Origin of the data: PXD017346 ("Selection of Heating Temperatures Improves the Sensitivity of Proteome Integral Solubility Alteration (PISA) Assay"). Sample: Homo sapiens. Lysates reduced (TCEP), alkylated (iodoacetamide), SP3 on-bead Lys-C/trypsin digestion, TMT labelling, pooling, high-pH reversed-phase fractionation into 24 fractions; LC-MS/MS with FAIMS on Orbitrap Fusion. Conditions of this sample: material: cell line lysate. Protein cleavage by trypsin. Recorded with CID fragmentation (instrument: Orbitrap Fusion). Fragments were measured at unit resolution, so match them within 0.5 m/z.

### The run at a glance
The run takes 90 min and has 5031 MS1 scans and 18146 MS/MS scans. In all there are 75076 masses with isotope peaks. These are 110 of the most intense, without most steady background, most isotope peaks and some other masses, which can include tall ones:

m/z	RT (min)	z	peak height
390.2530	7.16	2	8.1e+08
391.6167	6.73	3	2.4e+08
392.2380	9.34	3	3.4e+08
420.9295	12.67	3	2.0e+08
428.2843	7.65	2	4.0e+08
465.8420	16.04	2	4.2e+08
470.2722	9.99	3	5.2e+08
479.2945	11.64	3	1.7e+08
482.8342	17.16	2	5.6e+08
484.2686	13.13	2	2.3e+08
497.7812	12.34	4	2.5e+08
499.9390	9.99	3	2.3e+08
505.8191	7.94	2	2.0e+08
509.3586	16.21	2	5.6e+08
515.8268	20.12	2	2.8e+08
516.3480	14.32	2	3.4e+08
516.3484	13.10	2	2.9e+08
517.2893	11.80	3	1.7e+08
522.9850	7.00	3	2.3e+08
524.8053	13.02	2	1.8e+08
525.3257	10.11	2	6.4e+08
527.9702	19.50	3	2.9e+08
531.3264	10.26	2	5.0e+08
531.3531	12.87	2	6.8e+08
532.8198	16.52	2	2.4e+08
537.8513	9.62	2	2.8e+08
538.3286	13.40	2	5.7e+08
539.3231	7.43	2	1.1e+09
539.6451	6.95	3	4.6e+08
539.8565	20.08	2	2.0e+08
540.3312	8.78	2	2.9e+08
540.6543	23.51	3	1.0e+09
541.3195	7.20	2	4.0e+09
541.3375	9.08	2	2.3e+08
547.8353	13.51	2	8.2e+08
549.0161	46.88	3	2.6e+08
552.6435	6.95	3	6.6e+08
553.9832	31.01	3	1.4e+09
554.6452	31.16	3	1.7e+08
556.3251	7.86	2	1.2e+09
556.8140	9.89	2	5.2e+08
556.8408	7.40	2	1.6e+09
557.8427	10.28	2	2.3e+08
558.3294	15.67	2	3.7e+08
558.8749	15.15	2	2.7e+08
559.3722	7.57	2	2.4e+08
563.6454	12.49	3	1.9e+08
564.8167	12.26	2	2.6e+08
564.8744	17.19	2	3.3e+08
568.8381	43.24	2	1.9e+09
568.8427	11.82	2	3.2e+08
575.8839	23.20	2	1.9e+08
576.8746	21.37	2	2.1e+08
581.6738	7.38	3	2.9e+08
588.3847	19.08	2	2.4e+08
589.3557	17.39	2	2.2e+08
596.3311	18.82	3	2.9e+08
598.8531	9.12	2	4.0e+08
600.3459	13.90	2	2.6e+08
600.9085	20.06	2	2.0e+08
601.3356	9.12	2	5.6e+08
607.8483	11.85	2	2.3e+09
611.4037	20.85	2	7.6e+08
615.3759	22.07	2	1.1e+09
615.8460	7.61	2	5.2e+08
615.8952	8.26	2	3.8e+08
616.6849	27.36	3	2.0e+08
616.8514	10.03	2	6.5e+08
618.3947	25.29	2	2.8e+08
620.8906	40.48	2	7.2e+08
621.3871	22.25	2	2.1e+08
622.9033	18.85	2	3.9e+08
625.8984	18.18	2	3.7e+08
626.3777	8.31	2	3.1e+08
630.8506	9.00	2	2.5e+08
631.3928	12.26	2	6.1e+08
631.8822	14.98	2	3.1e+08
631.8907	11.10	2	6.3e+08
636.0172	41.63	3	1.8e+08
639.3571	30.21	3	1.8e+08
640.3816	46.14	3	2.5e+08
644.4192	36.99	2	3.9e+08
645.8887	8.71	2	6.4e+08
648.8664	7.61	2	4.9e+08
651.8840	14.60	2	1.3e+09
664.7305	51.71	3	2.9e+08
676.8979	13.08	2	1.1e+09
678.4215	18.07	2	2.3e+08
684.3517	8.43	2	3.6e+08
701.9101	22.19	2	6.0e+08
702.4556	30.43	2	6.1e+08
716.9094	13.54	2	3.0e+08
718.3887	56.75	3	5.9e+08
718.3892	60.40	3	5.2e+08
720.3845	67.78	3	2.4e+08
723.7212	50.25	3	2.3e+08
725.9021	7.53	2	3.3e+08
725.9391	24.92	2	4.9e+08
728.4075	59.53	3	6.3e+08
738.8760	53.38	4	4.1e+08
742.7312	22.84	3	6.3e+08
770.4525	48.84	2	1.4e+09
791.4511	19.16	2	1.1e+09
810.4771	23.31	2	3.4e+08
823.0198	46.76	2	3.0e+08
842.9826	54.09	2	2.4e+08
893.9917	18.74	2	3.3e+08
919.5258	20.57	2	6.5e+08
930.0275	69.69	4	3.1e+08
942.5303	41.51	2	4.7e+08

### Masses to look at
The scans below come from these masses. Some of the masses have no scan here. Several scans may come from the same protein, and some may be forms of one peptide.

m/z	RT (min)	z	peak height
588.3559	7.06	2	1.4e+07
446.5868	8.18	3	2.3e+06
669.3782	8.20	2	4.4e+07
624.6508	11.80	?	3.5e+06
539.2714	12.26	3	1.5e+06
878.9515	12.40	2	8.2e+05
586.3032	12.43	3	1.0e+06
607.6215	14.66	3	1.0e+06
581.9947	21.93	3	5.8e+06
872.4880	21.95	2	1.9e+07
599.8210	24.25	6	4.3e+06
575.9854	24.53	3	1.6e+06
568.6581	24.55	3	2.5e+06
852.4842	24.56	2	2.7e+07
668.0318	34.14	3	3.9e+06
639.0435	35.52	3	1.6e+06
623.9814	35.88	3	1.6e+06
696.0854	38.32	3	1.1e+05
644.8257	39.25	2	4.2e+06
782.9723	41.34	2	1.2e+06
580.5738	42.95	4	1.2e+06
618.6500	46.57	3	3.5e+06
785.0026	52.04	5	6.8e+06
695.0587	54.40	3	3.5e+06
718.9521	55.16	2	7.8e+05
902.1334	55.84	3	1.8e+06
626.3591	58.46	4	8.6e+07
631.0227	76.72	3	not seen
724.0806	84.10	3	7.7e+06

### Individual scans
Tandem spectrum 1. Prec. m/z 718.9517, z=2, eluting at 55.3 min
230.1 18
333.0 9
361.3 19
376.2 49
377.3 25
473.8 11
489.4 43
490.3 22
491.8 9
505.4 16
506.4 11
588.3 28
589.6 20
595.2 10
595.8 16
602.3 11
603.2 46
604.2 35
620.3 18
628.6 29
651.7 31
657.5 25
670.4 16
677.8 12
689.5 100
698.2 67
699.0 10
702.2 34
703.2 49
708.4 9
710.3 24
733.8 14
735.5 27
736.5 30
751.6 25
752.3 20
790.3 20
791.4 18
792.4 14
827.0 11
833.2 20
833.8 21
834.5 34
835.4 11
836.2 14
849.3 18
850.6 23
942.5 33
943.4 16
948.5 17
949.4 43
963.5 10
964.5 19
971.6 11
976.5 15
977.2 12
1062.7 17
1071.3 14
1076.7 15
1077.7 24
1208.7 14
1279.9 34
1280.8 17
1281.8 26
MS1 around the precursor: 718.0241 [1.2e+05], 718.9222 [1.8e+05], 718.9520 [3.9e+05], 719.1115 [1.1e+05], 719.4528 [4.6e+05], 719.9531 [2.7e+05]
Sequence: [TMT6plex]-MLEVFVLK[TMT6plex]
How sure: 0.99
Other possibilities: none found
Source protein: Transformation/transcription domain-associated protein (TRRAP, Q9Y4A5)
Peak identities: 376.2: y1, 489.4: y2, 588.3: y3, 735.5: y4, 834.5: y5, 963.5: y6, 1076.7: y7, 361.3: b1, 603.2: b3, 702.2: b4, 849.3: b5, 948.5: b6, 333.0: a1, 835.4: y5 iso1

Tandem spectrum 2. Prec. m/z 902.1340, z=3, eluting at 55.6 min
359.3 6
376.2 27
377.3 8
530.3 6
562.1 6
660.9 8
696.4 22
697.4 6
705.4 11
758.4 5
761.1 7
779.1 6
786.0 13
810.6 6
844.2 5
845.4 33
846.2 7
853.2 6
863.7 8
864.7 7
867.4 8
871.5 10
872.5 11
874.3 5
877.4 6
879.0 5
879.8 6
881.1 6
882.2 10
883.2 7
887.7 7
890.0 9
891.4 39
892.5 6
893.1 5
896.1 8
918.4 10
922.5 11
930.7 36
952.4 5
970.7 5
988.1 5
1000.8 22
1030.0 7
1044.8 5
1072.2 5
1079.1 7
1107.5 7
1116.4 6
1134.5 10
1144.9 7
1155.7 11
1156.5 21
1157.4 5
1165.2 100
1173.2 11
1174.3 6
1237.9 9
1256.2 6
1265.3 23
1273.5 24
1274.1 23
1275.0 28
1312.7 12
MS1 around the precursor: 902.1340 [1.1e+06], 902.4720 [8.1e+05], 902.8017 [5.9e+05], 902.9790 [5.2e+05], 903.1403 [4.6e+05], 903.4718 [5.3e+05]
Sequence: [TMT6plex]-SVNSLDGLASVLYPGC[Carbamidomethyl]DTLDK[TMT6plex] with a sodium ion in place of a proton (+21.982 Da) (unlocalised)
How sure: 0.40
Other possibilities: none found
Source protein: Fatty acid CoA ligase Acsl3 (ACSL3, O95573), if the peptide is right
Peak identities: 376.2: y1, 705.4: y4, 1156.5: y8, 930.7: y15++, 988.1: y16++, 1144.9: y19++, 1000.8: b17++, 1107.5: b19++, 1165.2: b20++, 845.4: b6 or y13++, 377.3: y1 iso1, 1157.4: y8 iso1

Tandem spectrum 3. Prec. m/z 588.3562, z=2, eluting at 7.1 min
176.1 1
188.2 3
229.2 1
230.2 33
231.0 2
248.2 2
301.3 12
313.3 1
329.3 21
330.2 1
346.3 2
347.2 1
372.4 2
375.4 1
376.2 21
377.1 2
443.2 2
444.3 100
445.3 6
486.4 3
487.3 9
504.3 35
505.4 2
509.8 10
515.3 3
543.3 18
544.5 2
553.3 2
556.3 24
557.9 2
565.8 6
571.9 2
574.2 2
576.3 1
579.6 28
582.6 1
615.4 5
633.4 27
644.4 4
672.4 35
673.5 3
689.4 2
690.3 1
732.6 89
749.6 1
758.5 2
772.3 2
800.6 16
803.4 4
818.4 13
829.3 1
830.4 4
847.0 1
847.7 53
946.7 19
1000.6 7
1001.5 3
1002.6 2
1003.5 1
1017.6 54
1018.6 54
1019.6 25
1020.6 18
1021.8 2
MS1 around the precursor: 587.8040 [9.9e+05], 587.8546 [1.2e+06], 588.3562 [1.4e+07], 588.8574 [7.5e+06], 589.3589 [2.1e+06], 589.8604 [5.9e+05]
Sequence: unknown

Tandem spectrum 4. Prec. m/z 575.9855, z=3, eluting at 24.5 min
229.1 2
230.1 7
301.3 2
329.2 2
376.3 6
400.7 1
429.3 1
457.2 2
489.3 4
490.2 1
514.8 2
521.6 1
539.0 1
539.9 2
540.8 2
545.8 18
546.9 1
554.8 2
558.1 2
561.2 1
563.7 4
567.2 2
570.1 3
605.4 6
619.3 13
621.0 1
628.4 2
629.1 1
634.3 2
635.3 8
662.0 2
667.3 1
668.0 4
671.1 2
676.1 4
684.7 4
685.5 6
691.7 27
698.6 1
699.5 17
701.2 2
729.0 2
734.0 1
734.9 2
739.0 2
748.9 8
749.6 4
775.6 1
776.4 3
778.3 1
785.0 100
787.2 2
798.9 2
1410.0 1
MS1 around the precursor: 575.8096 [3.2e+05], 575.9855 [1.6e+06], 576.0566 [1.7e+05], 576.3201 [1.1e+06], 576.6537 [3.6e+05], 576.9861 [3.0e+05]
Sequence: [TMT6plex]-VGAPLVC[Carbamidomethyl]C[Carbamidomethyl]EIK[TMT6plex], carrying a sodium ion in place of a proton (+21.982 Da) at an undetermined site
How sure: 0.90
Other possibilities: none found
Source protein: Fatty acid CoA ligase Acsl3 (ACSL3, O95573)
Peak identities: 376.3: y1, 489.3: y2, 635.3: y8++, 699.5: y10++, 329.2: b1, 619.3: b9++, 676.1: b10++, 570.1: parent-H2O+++, 490.2: y2 iso1

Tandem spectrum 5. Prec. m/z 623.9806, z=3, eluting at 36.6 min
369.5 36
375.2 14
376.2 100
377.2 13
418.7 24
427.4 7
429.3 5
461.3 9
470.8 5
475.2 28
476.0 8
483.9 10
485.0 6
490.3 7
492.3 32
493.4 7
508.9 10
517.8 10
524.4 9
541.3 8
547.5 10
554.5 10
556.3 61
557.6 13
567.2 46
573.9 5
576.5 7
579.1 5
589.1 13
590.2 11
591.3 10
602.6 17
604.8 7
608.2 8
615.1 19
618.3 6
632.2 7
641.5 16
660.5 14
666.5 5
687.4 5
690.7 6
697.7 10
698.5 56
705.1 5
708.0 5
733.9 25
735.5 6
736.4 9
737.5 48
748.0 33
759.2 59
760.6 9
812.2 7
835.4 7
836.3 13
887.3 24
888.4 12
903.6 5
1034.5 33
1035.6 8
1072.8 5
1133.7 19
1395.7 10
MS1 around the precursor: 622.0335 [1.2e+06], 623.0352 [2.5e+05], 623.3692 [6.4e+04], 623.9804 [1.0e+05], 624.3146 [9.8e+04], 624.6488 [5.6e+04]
Sequence: C[Carbamidomethyl]GEEIAVQFVDM[Oxidation]VK[TMT6plex]
How sure: 0.99
Other possibilities: none found
Source protein: D-3-phosphoglycerate dehydrogenase (PHGDH, O43175)
Peak identities: 376.2: y1, 475.2: y2, 737.5: y4, 369.5: y4++, 836.3: y5, 418.7: y5++, 492.3: y6++, 556.3: y7++, 641.5: y9++, 589.1: b5, 660.5: b6, 759.2: b7, 887.3: b8, 1034.5: b9, 517.8: b9++, 1133.7: b10, 567.2: b10++, 1395.7: b12, 748.0: b13++, 547.5: y7-H2O++, 508.9: b9-H2O++, 377.2: y1 iso1, 888.4: b8 iso1, 1035.6: b9 iso1

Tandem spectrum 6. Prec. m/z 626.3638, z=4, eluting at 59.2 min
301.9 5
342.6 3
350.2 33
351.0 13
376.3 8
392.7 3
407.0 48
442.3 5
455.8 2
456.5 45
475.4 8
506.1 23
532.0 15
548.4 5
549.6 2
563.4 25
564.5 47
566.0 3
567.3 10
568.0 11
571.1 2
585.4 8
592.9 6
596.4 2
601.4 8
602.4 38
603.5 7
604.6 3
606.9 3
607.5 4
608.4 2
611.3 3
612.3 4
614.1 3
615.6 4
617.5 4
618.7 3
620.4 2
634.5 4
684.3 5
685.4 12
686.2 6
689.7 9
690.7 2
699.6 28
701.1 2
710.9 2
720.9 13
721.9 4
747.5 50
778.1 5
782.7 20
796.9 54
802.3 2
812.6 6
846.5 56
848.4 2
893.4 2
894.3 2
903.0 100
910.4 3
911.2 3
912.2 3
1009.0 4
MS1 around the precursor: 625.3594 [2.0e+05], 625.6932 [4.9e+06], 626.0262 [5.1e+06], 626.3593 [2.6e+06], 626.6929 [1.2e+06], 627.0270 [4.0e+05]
Sequence: [TMT6plex]-HFAVQVVDMLALHLPPEK[TMT6plex]
How sure: 0.99
Other possibilities: none found
Source protein: Importin-4 (IPO4, Q8TEX9)
Peak identities: 376.3: y1, 602.4: y3, 699.6: y4, 350.2: y4++, 532.0: y7++, 689.7: y10++, 796.9: y12++, 456.5: b6++, 506.1: b7++, 563.4: b8++, 685.4: b10++, 720.9: b11++, 407.0: b5++ or y5++, 564.5: y13+++ or b13+++, 567.3: b3-H2O or y8++, 603.5: y3 iso1

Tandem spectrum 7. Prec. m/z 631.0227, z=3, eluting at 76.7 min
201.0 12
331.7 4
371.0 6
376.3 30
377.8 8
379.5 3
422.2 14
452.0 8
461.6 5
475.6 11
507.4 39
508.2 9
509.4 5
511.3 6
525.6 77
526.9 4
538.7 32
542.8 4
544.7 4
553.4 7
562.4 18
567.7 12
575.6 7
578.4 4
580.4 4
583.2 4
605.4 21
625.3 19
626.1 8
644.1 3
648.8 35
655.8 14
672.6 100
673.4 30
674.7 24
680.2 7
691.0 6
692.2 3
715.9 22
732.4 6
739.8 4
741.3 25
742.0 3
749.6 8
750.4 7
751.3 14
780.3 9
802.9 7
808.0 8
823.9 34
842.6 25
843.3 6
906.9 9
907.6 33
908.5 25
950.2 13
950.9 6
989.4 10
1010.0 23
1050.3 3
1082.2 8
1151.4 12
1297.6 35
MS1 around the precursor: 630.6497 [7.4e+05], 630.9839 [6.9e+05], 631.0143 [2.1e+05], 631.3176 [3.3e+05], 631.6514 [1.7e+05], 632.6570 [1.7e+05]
Sequence: no confident match

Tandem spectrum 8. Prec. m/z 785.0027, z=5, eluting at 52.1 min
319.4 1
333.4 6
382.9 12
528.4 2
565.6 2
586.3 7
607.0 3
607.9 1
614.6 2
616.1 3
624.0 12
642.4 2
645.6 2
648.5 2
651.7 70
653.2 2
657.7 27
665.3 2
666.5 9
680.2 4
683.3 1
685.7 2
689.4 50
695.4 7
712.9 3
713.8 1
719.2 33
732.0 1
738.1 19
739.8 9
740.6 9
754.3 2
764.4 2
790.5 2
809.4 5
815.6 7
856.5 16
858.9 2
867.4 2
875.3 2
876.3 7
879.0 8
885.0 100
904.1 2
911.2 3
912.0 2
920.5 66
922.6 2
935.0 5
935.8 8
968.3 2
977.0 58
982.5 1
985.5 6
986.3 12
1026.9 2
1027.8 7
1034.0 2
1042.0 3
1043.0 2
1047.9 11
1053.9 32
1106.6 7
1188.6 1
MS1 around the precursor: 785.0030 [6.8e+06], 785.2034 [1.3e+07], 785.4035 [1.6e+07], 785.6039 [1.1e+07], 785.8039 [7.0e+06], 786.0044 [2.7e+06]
Sequence: [TMT6plex]-LGQHVPTLHPTSEELTIAGMTFTTFDLGGHEQAR
How sure: 0.99
Other possibilities: none found
Source protein: Small COPII coat GTPase SAR1A (SAR1A, Q9NR31)
Peak identities: 754.3: y7, 666.5: y12++, 739.8: y13++, 651.7: y18+++, 528.4: b3, 333.4: b4++, 764.4: b5, 382.9: b5++, 935.0: b15++, 985.5: b16++, 1042.0: b17++, 719.2: b18+++, 738.1: b19+++

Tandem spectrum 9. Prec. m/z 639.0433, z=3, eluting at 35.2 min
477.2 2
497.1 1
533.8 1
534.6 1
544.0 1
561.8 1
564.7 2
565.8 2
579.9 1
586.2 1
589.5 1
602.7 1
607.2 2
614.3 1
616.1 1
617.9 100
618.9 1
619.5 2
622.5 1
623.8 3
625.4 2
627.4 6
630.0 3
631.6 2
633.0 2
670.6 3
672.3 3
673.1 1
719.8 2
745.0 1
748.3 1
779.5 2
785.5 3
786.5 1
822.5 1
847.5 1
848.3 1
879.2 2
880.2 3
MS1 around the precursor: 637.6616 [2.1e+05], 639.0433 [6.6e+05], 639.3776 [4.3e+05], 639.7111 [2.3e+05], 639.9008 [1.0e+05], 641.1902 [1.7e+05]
Sequence: [TMT6plex]-QSVQIPVFVM[Oxidation]IRPR
How sure: 0.90
Other possibilities: none found
Source protein: Copper homeostasis protein cutC homolog (CUTC, Q9NTM9)
Peak identities: 672.3: b4, 785.5: b5, 673.1: b4 iso1, 786.5: b5 iso1

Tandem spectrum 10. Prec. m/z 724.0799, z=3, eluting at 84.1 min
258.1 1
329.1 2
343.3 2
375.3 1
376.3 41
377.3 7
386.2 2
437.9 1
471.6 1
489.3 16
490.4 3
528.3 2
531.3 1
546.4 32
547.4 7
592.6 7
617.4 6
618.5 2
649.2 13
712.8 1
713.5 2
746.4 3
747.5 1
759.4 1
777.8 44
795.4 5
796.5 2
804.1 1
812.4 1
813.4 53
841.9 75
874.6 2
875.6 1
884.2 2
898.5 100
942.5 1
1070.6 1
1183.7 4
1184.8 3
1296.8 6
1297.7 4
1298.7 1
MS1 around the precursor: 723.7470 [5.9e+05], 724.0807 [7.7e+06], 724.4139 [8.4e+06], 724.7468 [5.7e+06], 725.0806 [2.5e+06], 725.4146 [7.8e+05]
Sequence: [TMT6plex]-ITSC[Trioxidation]IFQLLQEAGIK[TMT6plex]
How sure: 0.85
Other possibilities: none found
Source protein: Bifunctional phosphoribosylaminoimidazole carboxylase/phosphoribosylaminoimidazole succinocarboxamide synthetase (PAICS, P22234)
Peak identities: 376.3: y1, 489.3: y2, 546.4: y3, 617.4: y4, 746.4: y5, 343.3: b1, 531.3: b3, 795.4: b5, 942.5: b6, 1070.6: b7, 1183.7: b8, 592.6: b8++, 1296.8: b9, 649.2: b9++, 777.8: b11++, 813.4: b12++, 841.9: b13++, 528.3: y3-H2O, 377.3: y1 iso1, 490.4: y2 iso1, 547.4: y3 iso1, 618.5: y4 iso1, 747.5: y5 iso1, 796.5: b5 iso1, 1184.8: b8 iso1, 1297.7: b9 iso1

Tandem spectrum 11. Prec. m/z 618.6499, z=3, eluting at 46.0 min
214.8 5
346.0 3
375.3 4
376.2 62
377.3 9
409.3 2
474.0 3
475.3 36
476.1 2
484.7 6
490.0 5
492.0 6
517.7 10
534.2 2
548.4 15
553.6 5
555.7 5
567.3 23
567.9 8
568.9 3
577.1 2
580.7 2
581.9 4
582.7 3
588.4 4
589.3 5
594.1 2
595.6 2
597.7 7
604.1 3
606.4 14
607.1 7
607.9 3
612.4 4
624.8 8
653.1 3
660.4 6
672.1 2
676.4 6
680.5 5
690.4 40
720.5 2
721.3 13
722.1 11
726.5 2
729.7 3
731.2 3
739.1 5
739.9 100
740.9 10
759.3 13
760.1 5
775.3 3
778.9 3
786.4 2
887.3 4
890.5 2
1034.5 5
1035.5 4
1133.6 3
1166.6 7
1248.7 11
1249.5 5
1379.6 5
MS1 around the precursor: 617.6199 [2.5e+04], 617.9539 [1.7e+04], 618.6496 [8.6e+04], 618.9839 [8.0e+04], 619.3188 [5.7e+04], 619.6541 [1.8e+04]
Relative to scan 5, this peptide measures about 15.99 Da lighter. The peaks in common include that scan's b7, b8, b9, b9++, b10, b10++, y1 and y2. Shifted by that mass, divided by the ion's charge: scan 5's b12 to 1379.6, b13++ to 739.9, y4 to 721.3, y7++ to 548.4.
Sequence: C[Carbamidomethyl]GEEIAVQFVDMVK[TMT6plex]
How sure: 0.99
Other possibilities: none found
Source protein: D-3-phosphoglycerate dehydrogenase (PHGDH, O43175)
Peak identities: 376.2: y1, 475.3: y2, 606.4: y3, 721.3: y4, 548.4: y7++, 660.4: b6, 759.3: b7, 887.3: b8, 1034.5: b9, 517.7: b9++, 1133.6: b10, 567.3: b10++, 1379.6: b12, 739.9: b13++, 588.4: y3-H2O, 377.3: y1 iso1, 760.1: b7 iso1, 1035.5: b9 iso1

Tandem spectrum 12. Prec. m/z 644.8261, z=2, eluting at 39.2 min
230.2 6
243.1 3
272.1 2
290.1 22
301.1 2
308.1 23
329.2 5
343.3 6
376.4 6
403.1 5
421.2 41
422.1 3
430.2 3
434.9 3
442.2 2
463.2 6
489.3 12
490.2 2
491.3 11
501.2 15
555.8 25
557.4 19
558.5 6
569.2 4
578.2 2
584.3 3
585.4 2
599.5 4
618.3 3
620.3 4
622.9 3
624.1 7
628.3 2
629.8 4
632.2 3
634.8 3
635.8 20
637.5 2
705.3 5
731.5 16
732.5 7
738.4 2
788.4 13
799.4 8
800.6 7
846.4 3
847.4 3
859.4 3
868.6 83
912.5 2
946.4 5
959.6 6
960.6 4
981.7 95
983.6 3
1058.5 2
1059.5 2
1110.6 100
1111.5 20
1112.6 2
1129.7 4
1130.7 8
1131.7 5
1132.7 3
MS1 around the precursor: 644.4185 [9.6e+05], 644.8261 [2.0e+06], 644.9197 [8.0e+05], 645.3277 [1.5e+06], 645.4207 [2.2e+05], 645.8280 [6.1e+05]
Sequence: [TMT6plex]-ISAFGYLEC[Carbamidomethyl]
How sure: 0.99
Other possibilities: none found
Source protein: Rho-related GTP-binding protein RhoC (RHOC, P08134)
Peak identities: 308.1: y2, 421.2: y3, 584.3: y4, 788.4: y6, 859.4: y7, 946.4: y8, 343.3: b1, 430.2: b2, 501.2: b3, 705.3: b5, 868.6: b6, 981.7: b7, 1110.6: b8, 290.1: y2-H2O, 403.1: y3-H2O, 635.8: parent-H2O++, 422.1: y3 iso1, 1111.5: b8 iso1

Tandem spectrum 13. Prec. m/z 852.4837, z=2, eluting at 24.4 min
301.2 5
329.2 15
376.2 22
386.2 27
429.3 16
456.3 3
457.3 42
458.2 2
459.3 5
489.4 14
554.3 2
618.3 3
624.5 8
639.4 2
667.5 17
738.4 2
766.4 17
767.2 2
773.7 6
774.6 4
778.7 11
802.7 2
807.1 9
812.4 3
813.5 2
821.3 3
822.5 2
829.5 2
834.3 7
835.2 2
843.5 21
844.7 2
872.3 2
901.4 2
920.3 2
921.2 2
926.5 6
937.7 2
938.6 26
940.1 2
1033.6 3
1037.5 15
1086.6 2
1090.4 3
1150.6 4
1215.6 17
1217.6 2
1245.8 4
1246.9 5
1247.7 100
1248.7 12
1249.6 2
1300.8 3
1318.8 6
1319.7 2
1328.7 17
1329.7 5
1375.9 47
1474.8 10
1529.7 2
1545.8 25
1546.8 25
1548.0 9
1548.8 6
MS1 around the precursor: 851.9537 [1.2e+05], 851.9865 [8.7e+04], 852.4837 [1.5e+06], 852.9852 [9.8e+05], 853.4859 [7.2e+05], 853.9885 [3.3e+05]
Relative to scan 4, the neutral mass is about 21.98 Da lighter. Recurring here: scan 4's b1, y1 and y2. Shifted by that mass, divided by the ion's charge: scan 4's y8++ to 624.5.
Sequence: [TMT6plex]-VGAPLVC[Carbamidomethyl]C[Carbamidomethyl]EIK[TMT6plex]
How sure: 0.99
Other possibilities: none found
Source protein: Fatty acid CoA ligase Acsl3 (ACSL3, O95573)
Peak identities: 376.2: y1, 489.4: y2, 618.3: y3, 778.7: y4, 938.6: y5, 1037.5: y6, 1150.6: y7, 1247.7: y8, 624.5: y8++, 1318.8: y9, 1375.9: y10, 329.2: b1, 386.2: b2, 457.3: b3, 554.3: b4, 667.5: b5, 766.4: b6, 926.5: b7, 1086.6: b8, 1215.6: b9, 1328.7: b10, 301.2: a1, 429.3: a3, 843.5: parent-H2O++, 458.2: b3 iso1, 1248.7: y8 iso1, 1319.7: y9 iso1, 1329.7: b10 iso1

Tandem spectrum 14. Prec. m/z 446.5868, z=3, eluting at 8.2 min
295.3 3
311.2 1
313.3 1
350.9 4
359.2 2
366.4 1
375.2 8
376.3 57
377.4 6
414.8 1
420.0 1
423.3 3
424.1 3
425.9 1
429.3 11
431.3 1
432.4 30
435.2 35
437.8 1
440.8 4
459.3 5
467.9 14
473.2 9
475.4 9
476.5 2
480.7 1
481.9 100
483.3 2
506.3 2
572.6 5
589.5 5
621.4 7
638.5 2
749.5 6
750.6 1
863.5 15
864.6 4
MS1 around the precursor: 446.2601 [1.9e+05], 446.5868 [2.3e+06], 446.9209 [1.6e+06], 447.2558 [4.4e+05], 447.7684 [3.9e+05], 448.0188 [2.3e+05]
Sequence: [TMT6plex]-EFDQNVK[TMT6plex]
How sure: 0.99
Other possibilities: none found
Source protein: Cysteine and histidine-rich domain-containing protein 1 (CHORDC1, Q9UHD1)
Peak identities: 376.3: y1, 475.4: y2, 589.5: y3, 295.3: y3++, 506.3: b2, 621.4: b3, 749.5: b4, 375.2: b4++, 863.5: b5, 432.4: b5++, 481.9: b6++, 423.3: b5-H2O++, 473.2: b6-H2O++ or b6-NH3++, 440.8: parent-H2O+++, 377.4: y1 iso1, 476.5: y2 iso1, 750.6: b4 iso1, 864.6: b5 iso1

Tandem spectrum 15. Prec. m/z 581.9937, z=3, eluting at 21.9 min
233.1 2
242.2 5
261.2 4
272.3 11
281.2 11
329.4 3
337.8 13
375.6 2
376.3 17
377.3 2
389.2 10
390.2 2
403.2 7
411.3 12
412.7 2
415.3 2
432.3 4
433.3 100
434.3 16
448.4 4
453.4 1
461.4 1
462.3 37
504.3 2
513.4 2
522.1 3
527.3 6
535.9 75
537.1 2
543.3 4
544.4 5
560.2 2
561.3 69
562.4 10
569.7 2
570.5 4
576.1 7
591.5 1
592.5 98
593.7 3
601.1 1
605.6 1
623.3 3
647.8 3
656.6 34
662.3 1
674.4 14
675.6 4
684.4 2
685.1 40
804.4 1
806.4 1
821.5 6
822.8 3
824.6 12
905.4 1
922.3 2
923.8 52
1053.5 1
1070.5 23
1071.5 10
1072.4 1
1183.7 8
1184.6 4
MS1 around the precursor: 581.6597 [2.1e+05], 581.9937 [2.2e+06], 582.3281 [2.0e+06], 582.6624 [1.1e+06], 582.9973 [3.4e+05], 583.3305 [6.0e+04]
Sequence: [TMT6plex]-EYTSNVFLQGK[TMT6plex]
How sure: 0.99
Other possibilities: none found
Source protein: Mitochondrial genome maintenance exonuclease 1 (MGME1, Q9BQP7)
Peak identities: 376.3: y1, 433.3: y2, 281.2: y3++, 674.4: y4, 337.8: y4++, 821.5: y5, 411.3: y5++, 623.3: b3, 824.6: b5, 462.3: b6++, 1070.5: b7, 535.9: b7++, 1183.7: b8, 592.5: b8++, 656.6: b9++, 685.1: b10++, 415.3: y2-H2O, 543.3: y3-H2O, 544.4: y3-NH3, 684.4: y10-H2O++, 561.3: y3 or y8++, 576.1: parent-H2O+++, 377.3: y1 iso1, 434.3: y2 iso1, 1071.5: b7 iso1, 1184.6: b8 iso1

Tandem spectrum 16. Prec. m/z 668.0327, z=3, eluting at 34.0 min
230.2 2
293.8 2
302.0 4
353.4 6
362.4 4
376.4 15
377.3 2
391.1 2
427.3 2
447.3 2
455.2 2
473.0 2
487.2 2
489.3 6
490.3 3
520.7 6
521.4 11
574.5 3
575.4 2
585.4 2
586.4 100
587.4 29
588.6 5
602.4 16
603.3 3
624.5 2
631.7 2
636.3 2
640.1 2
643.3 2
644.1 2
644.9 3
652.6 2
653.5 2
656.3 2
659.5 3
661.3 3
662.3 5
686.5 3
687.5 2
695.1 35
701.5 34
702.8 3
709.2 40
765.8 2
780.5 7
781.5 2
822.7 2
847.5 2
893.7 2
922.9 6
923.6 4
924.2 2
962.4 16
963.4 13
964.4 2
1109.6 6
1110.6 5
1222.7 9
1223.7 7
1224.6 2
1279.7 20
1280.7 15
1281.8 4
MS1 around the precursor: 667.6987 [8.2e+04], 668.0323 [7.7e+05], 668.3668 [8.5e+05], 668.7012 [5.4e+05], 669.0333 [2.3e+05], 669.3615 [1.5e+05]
Sequence: [TMT6plex]-ENTSWDFLGHPLK[TMT6plex]
How sure: 0.99
Other possibilities: none found
Source protein: Cytochrome b5 reductase 4 (CYB5R4, Q7L1T6)
Peak identities: 376.4: y1, 489.3: y2, 586.4: y3, 293.8: y3++, 362.4: y4++, 780.5: y5, 893.7: y6, 574.5: b3, 661.3: b4, 847.5: b5, 962.4: b6, 1109.6: b7, 1222.7: b8, 1279.7: b9, 709.2: b10++, 455.2: b2-H2O, 377.3: y1 iso1, 587.4: y3 iso1, 781.5: y5 iso1, 1110.6: b7 iso1, 1223.7: b8 iso1, 1280.7: b9 iso1

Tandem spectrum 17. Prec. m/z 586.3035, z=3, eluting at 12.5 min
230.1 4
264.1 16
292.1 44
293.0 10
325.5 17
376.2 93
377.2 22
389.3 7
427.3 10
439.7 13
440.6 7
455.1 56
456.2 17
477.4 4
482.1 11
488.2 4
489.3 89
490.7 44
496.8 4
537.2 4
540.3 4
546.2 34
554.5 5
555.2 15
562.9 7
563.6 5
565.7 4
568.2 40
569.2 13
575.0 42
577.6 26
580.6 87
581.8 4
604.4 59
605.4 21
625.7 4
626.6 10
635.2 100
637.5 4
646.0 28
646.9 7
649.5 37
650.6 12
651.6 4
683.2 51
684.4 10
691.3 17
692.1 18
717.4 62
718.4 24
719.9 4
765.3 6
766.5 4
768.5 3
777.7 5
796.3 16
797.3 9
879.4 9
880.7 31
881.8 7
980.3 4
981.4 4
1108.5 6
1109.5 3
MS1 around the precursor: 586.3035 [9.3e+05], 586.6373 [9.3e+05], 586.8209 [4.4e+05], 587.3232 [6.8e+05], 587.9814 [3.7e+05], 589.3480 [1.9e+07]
Sequence: [TMT6plex]-EGDSFNTQC[Carbamidomethyl]LK[TMT6plex]
How sure: 0.99
Other possibilities: none found
Source protein: Trafficking protein particle complex subunit 12 (TRAPPC12, Q8WVT3)
Peak identities: 376.2: y1, 489.3: y2, 649.5: y3, 325.5: y3++, 389.3: y4++, 439.7: y5++, 496.8: y6++, 765.3: b5, 879.4: b6, 980.3: b7, 490.7: b7++, 1108.5: b8, 555.2: b8++, 635.2: b9++, 625.7: b9-H2O++, 580.6: parent-H2O+++, 377.2: y1 iso1, 650.6: y3 iso1, 766.5: b5 iso1, 1109.5: b8 iso1

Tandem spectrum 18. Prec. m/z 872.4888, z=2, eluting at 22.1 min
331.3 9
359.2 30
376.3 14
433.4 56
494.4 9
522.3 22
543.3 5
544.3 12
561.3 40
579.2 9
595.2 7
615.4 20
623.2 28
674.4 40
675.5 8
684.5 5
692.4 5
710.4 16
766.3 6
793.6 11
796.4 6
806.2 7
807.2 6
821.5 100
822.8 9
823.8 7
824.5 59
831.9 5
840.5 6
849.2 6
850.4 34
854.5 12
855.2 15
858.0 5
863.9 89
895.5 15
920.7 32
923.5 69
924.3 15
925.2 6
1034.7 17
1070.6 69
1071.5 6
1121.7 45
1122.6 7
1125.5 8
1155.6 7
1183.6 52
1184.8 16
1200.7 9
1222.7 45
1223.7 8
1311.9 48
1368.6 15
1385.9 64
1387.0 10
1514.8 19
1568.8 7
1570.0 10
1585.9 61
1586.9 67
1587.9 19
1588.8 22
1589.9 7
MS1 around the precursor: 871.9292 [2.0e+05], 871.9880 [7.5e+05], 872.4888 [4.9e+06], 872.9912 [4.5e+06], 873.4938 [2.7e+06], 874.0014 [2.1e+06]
Same neutral mass as scan 15, in a different charge state and at about the same time. Shared peaks include that scan's b5, b7, b8, y1, y2, y4 and y5.
Sequence: [TMT6plex]-EYTSNVFLQGK[TMT6plex]
How sure: 0.99
Other possibilities: none found
Source protein: Mitochondrial genome maintenance exonuclease 1 (MGME1, Q9BQP7)
Peak identities: 376.3: y1, 433.4: y2, 561.3: y3, 674.4: y4, 821.5: y5, 920.7: y6, 1034.7: y7, 1121.7: y8, 1222.7: y9, 1385.9: y10, 359.2: b1, 522.3: b2, 710.4: b4, 824.5: b5, 923.5: b6, 1070.6: b7, 1183.6: b8, 1368.6: b10, 543.3: y3-H2O, 544.3: y3-NH3, 684.5: y10-H2O++, 692.4: b4-H2O, 331.3: a1, 494.4: a2, 595.2: a3, 796.4: a5, 895.5: a6, 1155.6: a8, 863.9: parent-H2O++, 675.5: y4 iso1, 924.3: b6 iso1, 1071.5: b7 iso1, 1122.6: y8 iso1, 1184.8: b8 iso1, 1223.7: y9 iso1, 1387.0: y10 iso1

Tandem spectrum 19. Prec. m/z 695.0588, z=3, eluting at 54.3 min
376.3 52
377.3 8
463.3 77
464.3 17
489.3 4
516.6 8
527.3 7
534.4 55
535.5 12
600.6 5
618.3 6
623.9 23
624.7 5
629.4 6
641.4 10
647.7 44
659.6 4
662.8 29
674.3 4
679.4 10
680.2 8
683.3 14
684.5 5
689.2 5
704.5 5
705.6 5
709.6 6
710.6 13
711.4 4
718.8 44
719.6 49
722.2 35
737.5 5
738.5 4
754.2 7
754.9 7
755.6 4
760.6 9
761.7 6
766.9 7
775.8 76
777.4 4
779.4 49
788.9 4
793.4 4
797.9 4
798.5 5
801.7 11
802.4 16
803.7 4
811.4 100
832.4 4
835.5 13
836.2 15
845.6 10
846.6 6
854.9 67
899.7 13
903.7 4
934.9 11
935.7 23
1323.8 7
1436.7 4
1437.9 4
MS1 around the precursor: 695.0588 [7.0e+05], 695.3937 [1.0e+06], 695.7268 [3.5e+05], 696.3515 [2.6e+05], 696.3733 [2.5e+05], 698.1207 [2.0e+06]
Sequence: no peptide assigned

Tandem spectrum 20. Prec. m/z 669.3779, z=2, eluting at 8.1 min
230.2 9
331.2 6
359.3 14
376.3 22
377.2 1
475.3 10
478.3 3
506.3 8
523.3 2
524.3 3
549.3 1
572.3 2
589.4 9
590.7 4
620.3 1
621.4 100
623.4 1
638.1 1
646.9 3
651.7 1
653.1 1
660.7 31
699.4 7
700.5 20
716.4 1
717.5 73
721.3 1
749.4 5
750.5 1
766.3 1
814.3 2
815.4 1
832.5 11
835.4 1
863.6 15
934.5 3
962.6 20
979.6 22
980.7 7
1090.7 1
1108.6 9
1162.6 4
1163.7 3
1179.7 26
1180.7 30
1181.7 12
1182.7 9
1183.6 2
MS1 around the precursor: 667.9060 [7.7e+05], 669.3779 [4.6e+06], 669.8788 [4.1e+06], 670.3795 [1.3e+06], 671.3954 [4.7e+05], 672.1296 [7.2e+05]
The same neutral mass as scan 14, at another charge and at about the same time. Shared peaks include that scan's b2, b3, b4, b5, y1, y2 and y3.
Sequence: [TMT6plex]-EFDQNVK[TMT6plex]
How sure: 0.99
Other possibilities: none found
Source protein: Cysteine and histidine-rich domain-containing protein 1 (CHORDC1, Q9UHD1)
Peak identities: 376.3: y1, 475.3: y2, 589.4: y3, 717.5: y4, 832.5: y5, 979.6: y6, 359.3: b1, 506.3: b2, 621.4: b3, 749.4: b4, 863.6: b5, 700.5: y4-NH3, 331.2: a1, 478.3: a2, 934.5: a6, 962.6: b6 or y6-NH3, 660.7: parent-H2O++, 377.2: y1 iso1, 750.5: b4 iso1, 980.7: y6 iso1

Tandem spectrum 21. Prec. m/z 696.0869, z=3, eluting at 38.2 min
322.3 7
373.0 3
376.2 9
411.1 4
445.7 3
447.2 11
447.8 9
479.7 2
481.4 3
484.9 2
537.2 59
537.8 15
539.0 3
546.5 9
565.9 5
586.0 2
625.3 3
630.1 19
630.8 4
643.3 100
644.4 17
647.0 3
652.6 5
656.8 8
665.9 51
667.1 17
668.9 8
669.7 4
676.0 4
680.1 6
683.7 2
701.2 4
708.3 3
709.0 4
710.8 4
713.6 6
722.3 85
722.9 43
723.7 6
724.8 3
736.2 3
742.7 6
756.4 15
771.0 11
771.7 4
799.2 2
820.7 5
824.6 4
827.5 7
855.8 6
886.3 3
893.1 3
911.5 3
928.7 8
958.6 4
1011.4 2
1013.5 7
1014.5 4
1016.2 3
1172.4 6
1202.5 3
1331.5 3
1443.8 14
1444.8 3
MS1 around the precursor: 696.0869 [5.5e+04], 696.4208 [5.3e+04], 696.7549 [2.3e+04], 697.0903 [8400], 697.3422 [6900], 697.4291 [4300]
Sequence: [TMT6plex]-K[TMT6plex]QGWDWALPVAK[TMT6plex]
How sure: 0.99
Other possibilities: none found
Source protein: Transmembrane protein 161A (TMEM161A, Q9NX61)
Peak identities: 376.2: y1, 447.2: y2, 546.5: y3, 643.3: y4, 322.3: y4++, 756.4: y5, 827.5: y6, 1013.5: y7, 958.6: b4, 479.7: b4++, 537.2: b5++, 630.1: b6++, 665.9: b7++, 1443.8: b8, 722.3: b8++, 771.0: b9++, 820.7: b10++, 855.8: b11++, 644.4: y4 iso1, 1014.5: y7 iso1, 1444.8: b8 iso1

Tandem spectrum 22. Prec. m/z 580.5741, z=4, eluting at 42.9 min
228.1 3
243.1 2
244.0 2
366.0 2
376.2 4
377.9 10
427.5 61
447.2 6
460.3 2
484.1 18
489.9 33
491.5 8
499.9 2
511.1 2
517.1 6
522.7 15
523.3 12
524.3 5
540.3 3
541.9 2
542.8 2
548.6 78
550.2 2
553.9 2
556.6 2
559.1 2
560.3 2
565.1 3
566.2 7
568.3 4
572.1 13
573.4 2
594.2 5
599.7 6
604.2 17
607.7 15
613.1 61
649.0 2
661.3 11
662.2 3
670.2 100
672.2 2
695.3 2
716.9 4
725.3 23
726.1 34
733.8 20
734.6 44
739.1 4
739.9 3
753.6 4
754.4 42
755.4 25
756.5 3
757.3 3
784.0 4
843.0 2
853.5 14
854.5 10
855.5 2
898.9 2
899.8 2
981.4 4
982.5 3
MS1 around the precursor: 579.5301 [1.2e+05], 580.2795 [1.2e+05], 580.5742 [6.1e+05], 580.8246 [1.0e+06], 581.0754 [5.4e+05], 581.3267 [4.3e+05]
Sequence: [TMT6plex]-MVFFVQNEPPHQIFK[TMT6plex]
How sure: 0.99
Other possibilities: none found
Source protein: Dyslexia-associated protein KIAA0319-like protein (KIAA0319L, Q8IZA0)
Peak identities: 376.2: y1, 523.3: y2, 670.2: y9++, 733.8: y10++, 489.9: y10+++, 522.7: y11+++, 572.1: y12+++, 754.4: b4, 377.9: b4++, 853.5: b5, 427.5: b5++, 981.4: b6, 548.6: y7++ or b7++, 613.1: y8++ or b8++, 725.3: y10-H2O++ or y10-NH3++, 524.3: y2 iso1, 755.4: b4 iso1, 854.5: b5 iso1

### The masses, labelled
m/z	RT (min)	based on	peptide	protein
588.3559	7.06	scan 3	not assigned	-
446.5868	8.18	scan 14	[TMT6plex]-EFDQNVK[TMT6plex]	CHORDC1
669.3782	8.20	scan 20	[TMT6plex]-EFDQNVK[TMT6plex]	CHORDC1
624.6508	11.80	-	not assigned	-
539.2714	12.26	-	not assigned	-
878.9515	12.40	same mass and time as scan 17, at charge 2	[TMT6plex]-EGDSFNTQC[Carbamidomethyl]LK[TMT6plex]	TRAPPC12
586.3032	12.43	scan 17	[TMT6plex]-EGDSFNTQC[Carbamidomethyl]LK[TMT6plex]	TRAPPC12
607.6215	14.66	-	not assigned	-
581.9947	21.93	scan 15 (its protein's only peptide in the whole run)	[TMT6plex]-EYTSNVFLQGK[TMT6plex]	MGME1 (rests on one peptide)
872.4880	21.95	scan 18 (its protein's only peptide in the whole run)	[TMT6plex]-EYTSNVFLQGK[TMT6plex]	MGME1 (rests on one peptide)
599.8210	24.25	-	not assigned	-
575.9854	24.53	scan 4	[TMT6plex]-VGAPLVC[Carbamidomethyl]C[Carbamidomethyl]EIK[TMT6plex], carrying a sodium ion in place of a proton (+21.982 Da) at an undetermined site	ACSL3
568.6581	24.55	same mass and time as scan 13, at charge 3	[TMT6plex]-VGAPLVC[Carbamidomethyl]C[Carbamidomethyl]EIK[TMT6plex]	ACSL3
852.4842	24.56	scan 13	[TMT6plex]-VGAPLVC[Carbamidomethyl]C[Carbamidomethyl]EIK[TMT6plex]	ACSL3
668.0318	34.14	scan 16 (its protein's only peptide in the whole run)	[TMT6plex]-ENTSWDFLGHPLK[TMT6plex]	CYB5R4 (rests on one peptide)
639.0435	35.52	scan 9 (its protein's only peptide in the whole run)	[TMT6plex]-QSVQIPVFVM[Oxidation]IRPR	CUTC (rests on one peptide)
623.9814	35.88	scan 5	C[Carbamidomethyl]GEEIAVQFVDM[Oxidation]VK[TMT6plex]	PHGDH
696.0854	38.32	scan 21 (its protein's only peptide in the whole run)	[TMT6plex]-K[TMT6plex]QGWDWALPVAK[TMT6plex]	TMEM161A (rests on one peptide)
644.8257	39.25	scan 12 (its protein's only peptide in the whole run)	[TMT6plex]-ISAFGYLEC[Carbamidomethyl]	RHOC (rests on one peptide)
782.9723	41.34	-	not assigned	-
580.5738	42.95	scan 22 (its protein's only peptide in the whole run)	[TMT6plex]-MVFFVQNEPPHQIFK[TMT6plex]	KIAA0319L (rests on one peptide)
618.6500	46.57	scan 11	C[Carbamidomethyl]GEEIAVQFVDMVK[TMT6plex]	PHGDH
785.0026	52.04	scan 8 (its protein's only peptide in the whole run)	[TMT6plex]-LGQHVPTLHPTSEELTIAGMTFTTFDLGGHEQAR	SAR1A (rests on one peptide)
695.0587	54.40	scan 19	not assigned	-
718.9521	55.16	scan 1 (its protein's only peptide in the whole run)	[TMT6plex]-MLEVFVLK[TMT6plex]	TRRAP (rests on one peptide)
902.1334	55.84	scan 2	[TMT6plex]-SVNSLDGLASVLYPGC[Carbamidomethyl]DTLDK[TMT6plex] and a sodium ion in place of a proton (+21.982 Da), position not fixed by the fragments (only a guess)	ACSL3, if the peptide is right
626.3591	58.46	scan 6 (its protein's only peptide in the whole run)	[TMT6plex]-HFAVQVVDMLALHLPPEK[TMT6plex]	IPO4 (rests on one peptide)
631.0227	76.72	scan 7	not assigned	-
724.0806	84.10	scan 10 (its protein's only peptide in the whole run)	[TMT6plex]-ITSC[Trioxidation]IFQLLQEAGIK[TMT6plex]	PAICS (rests on one peptide)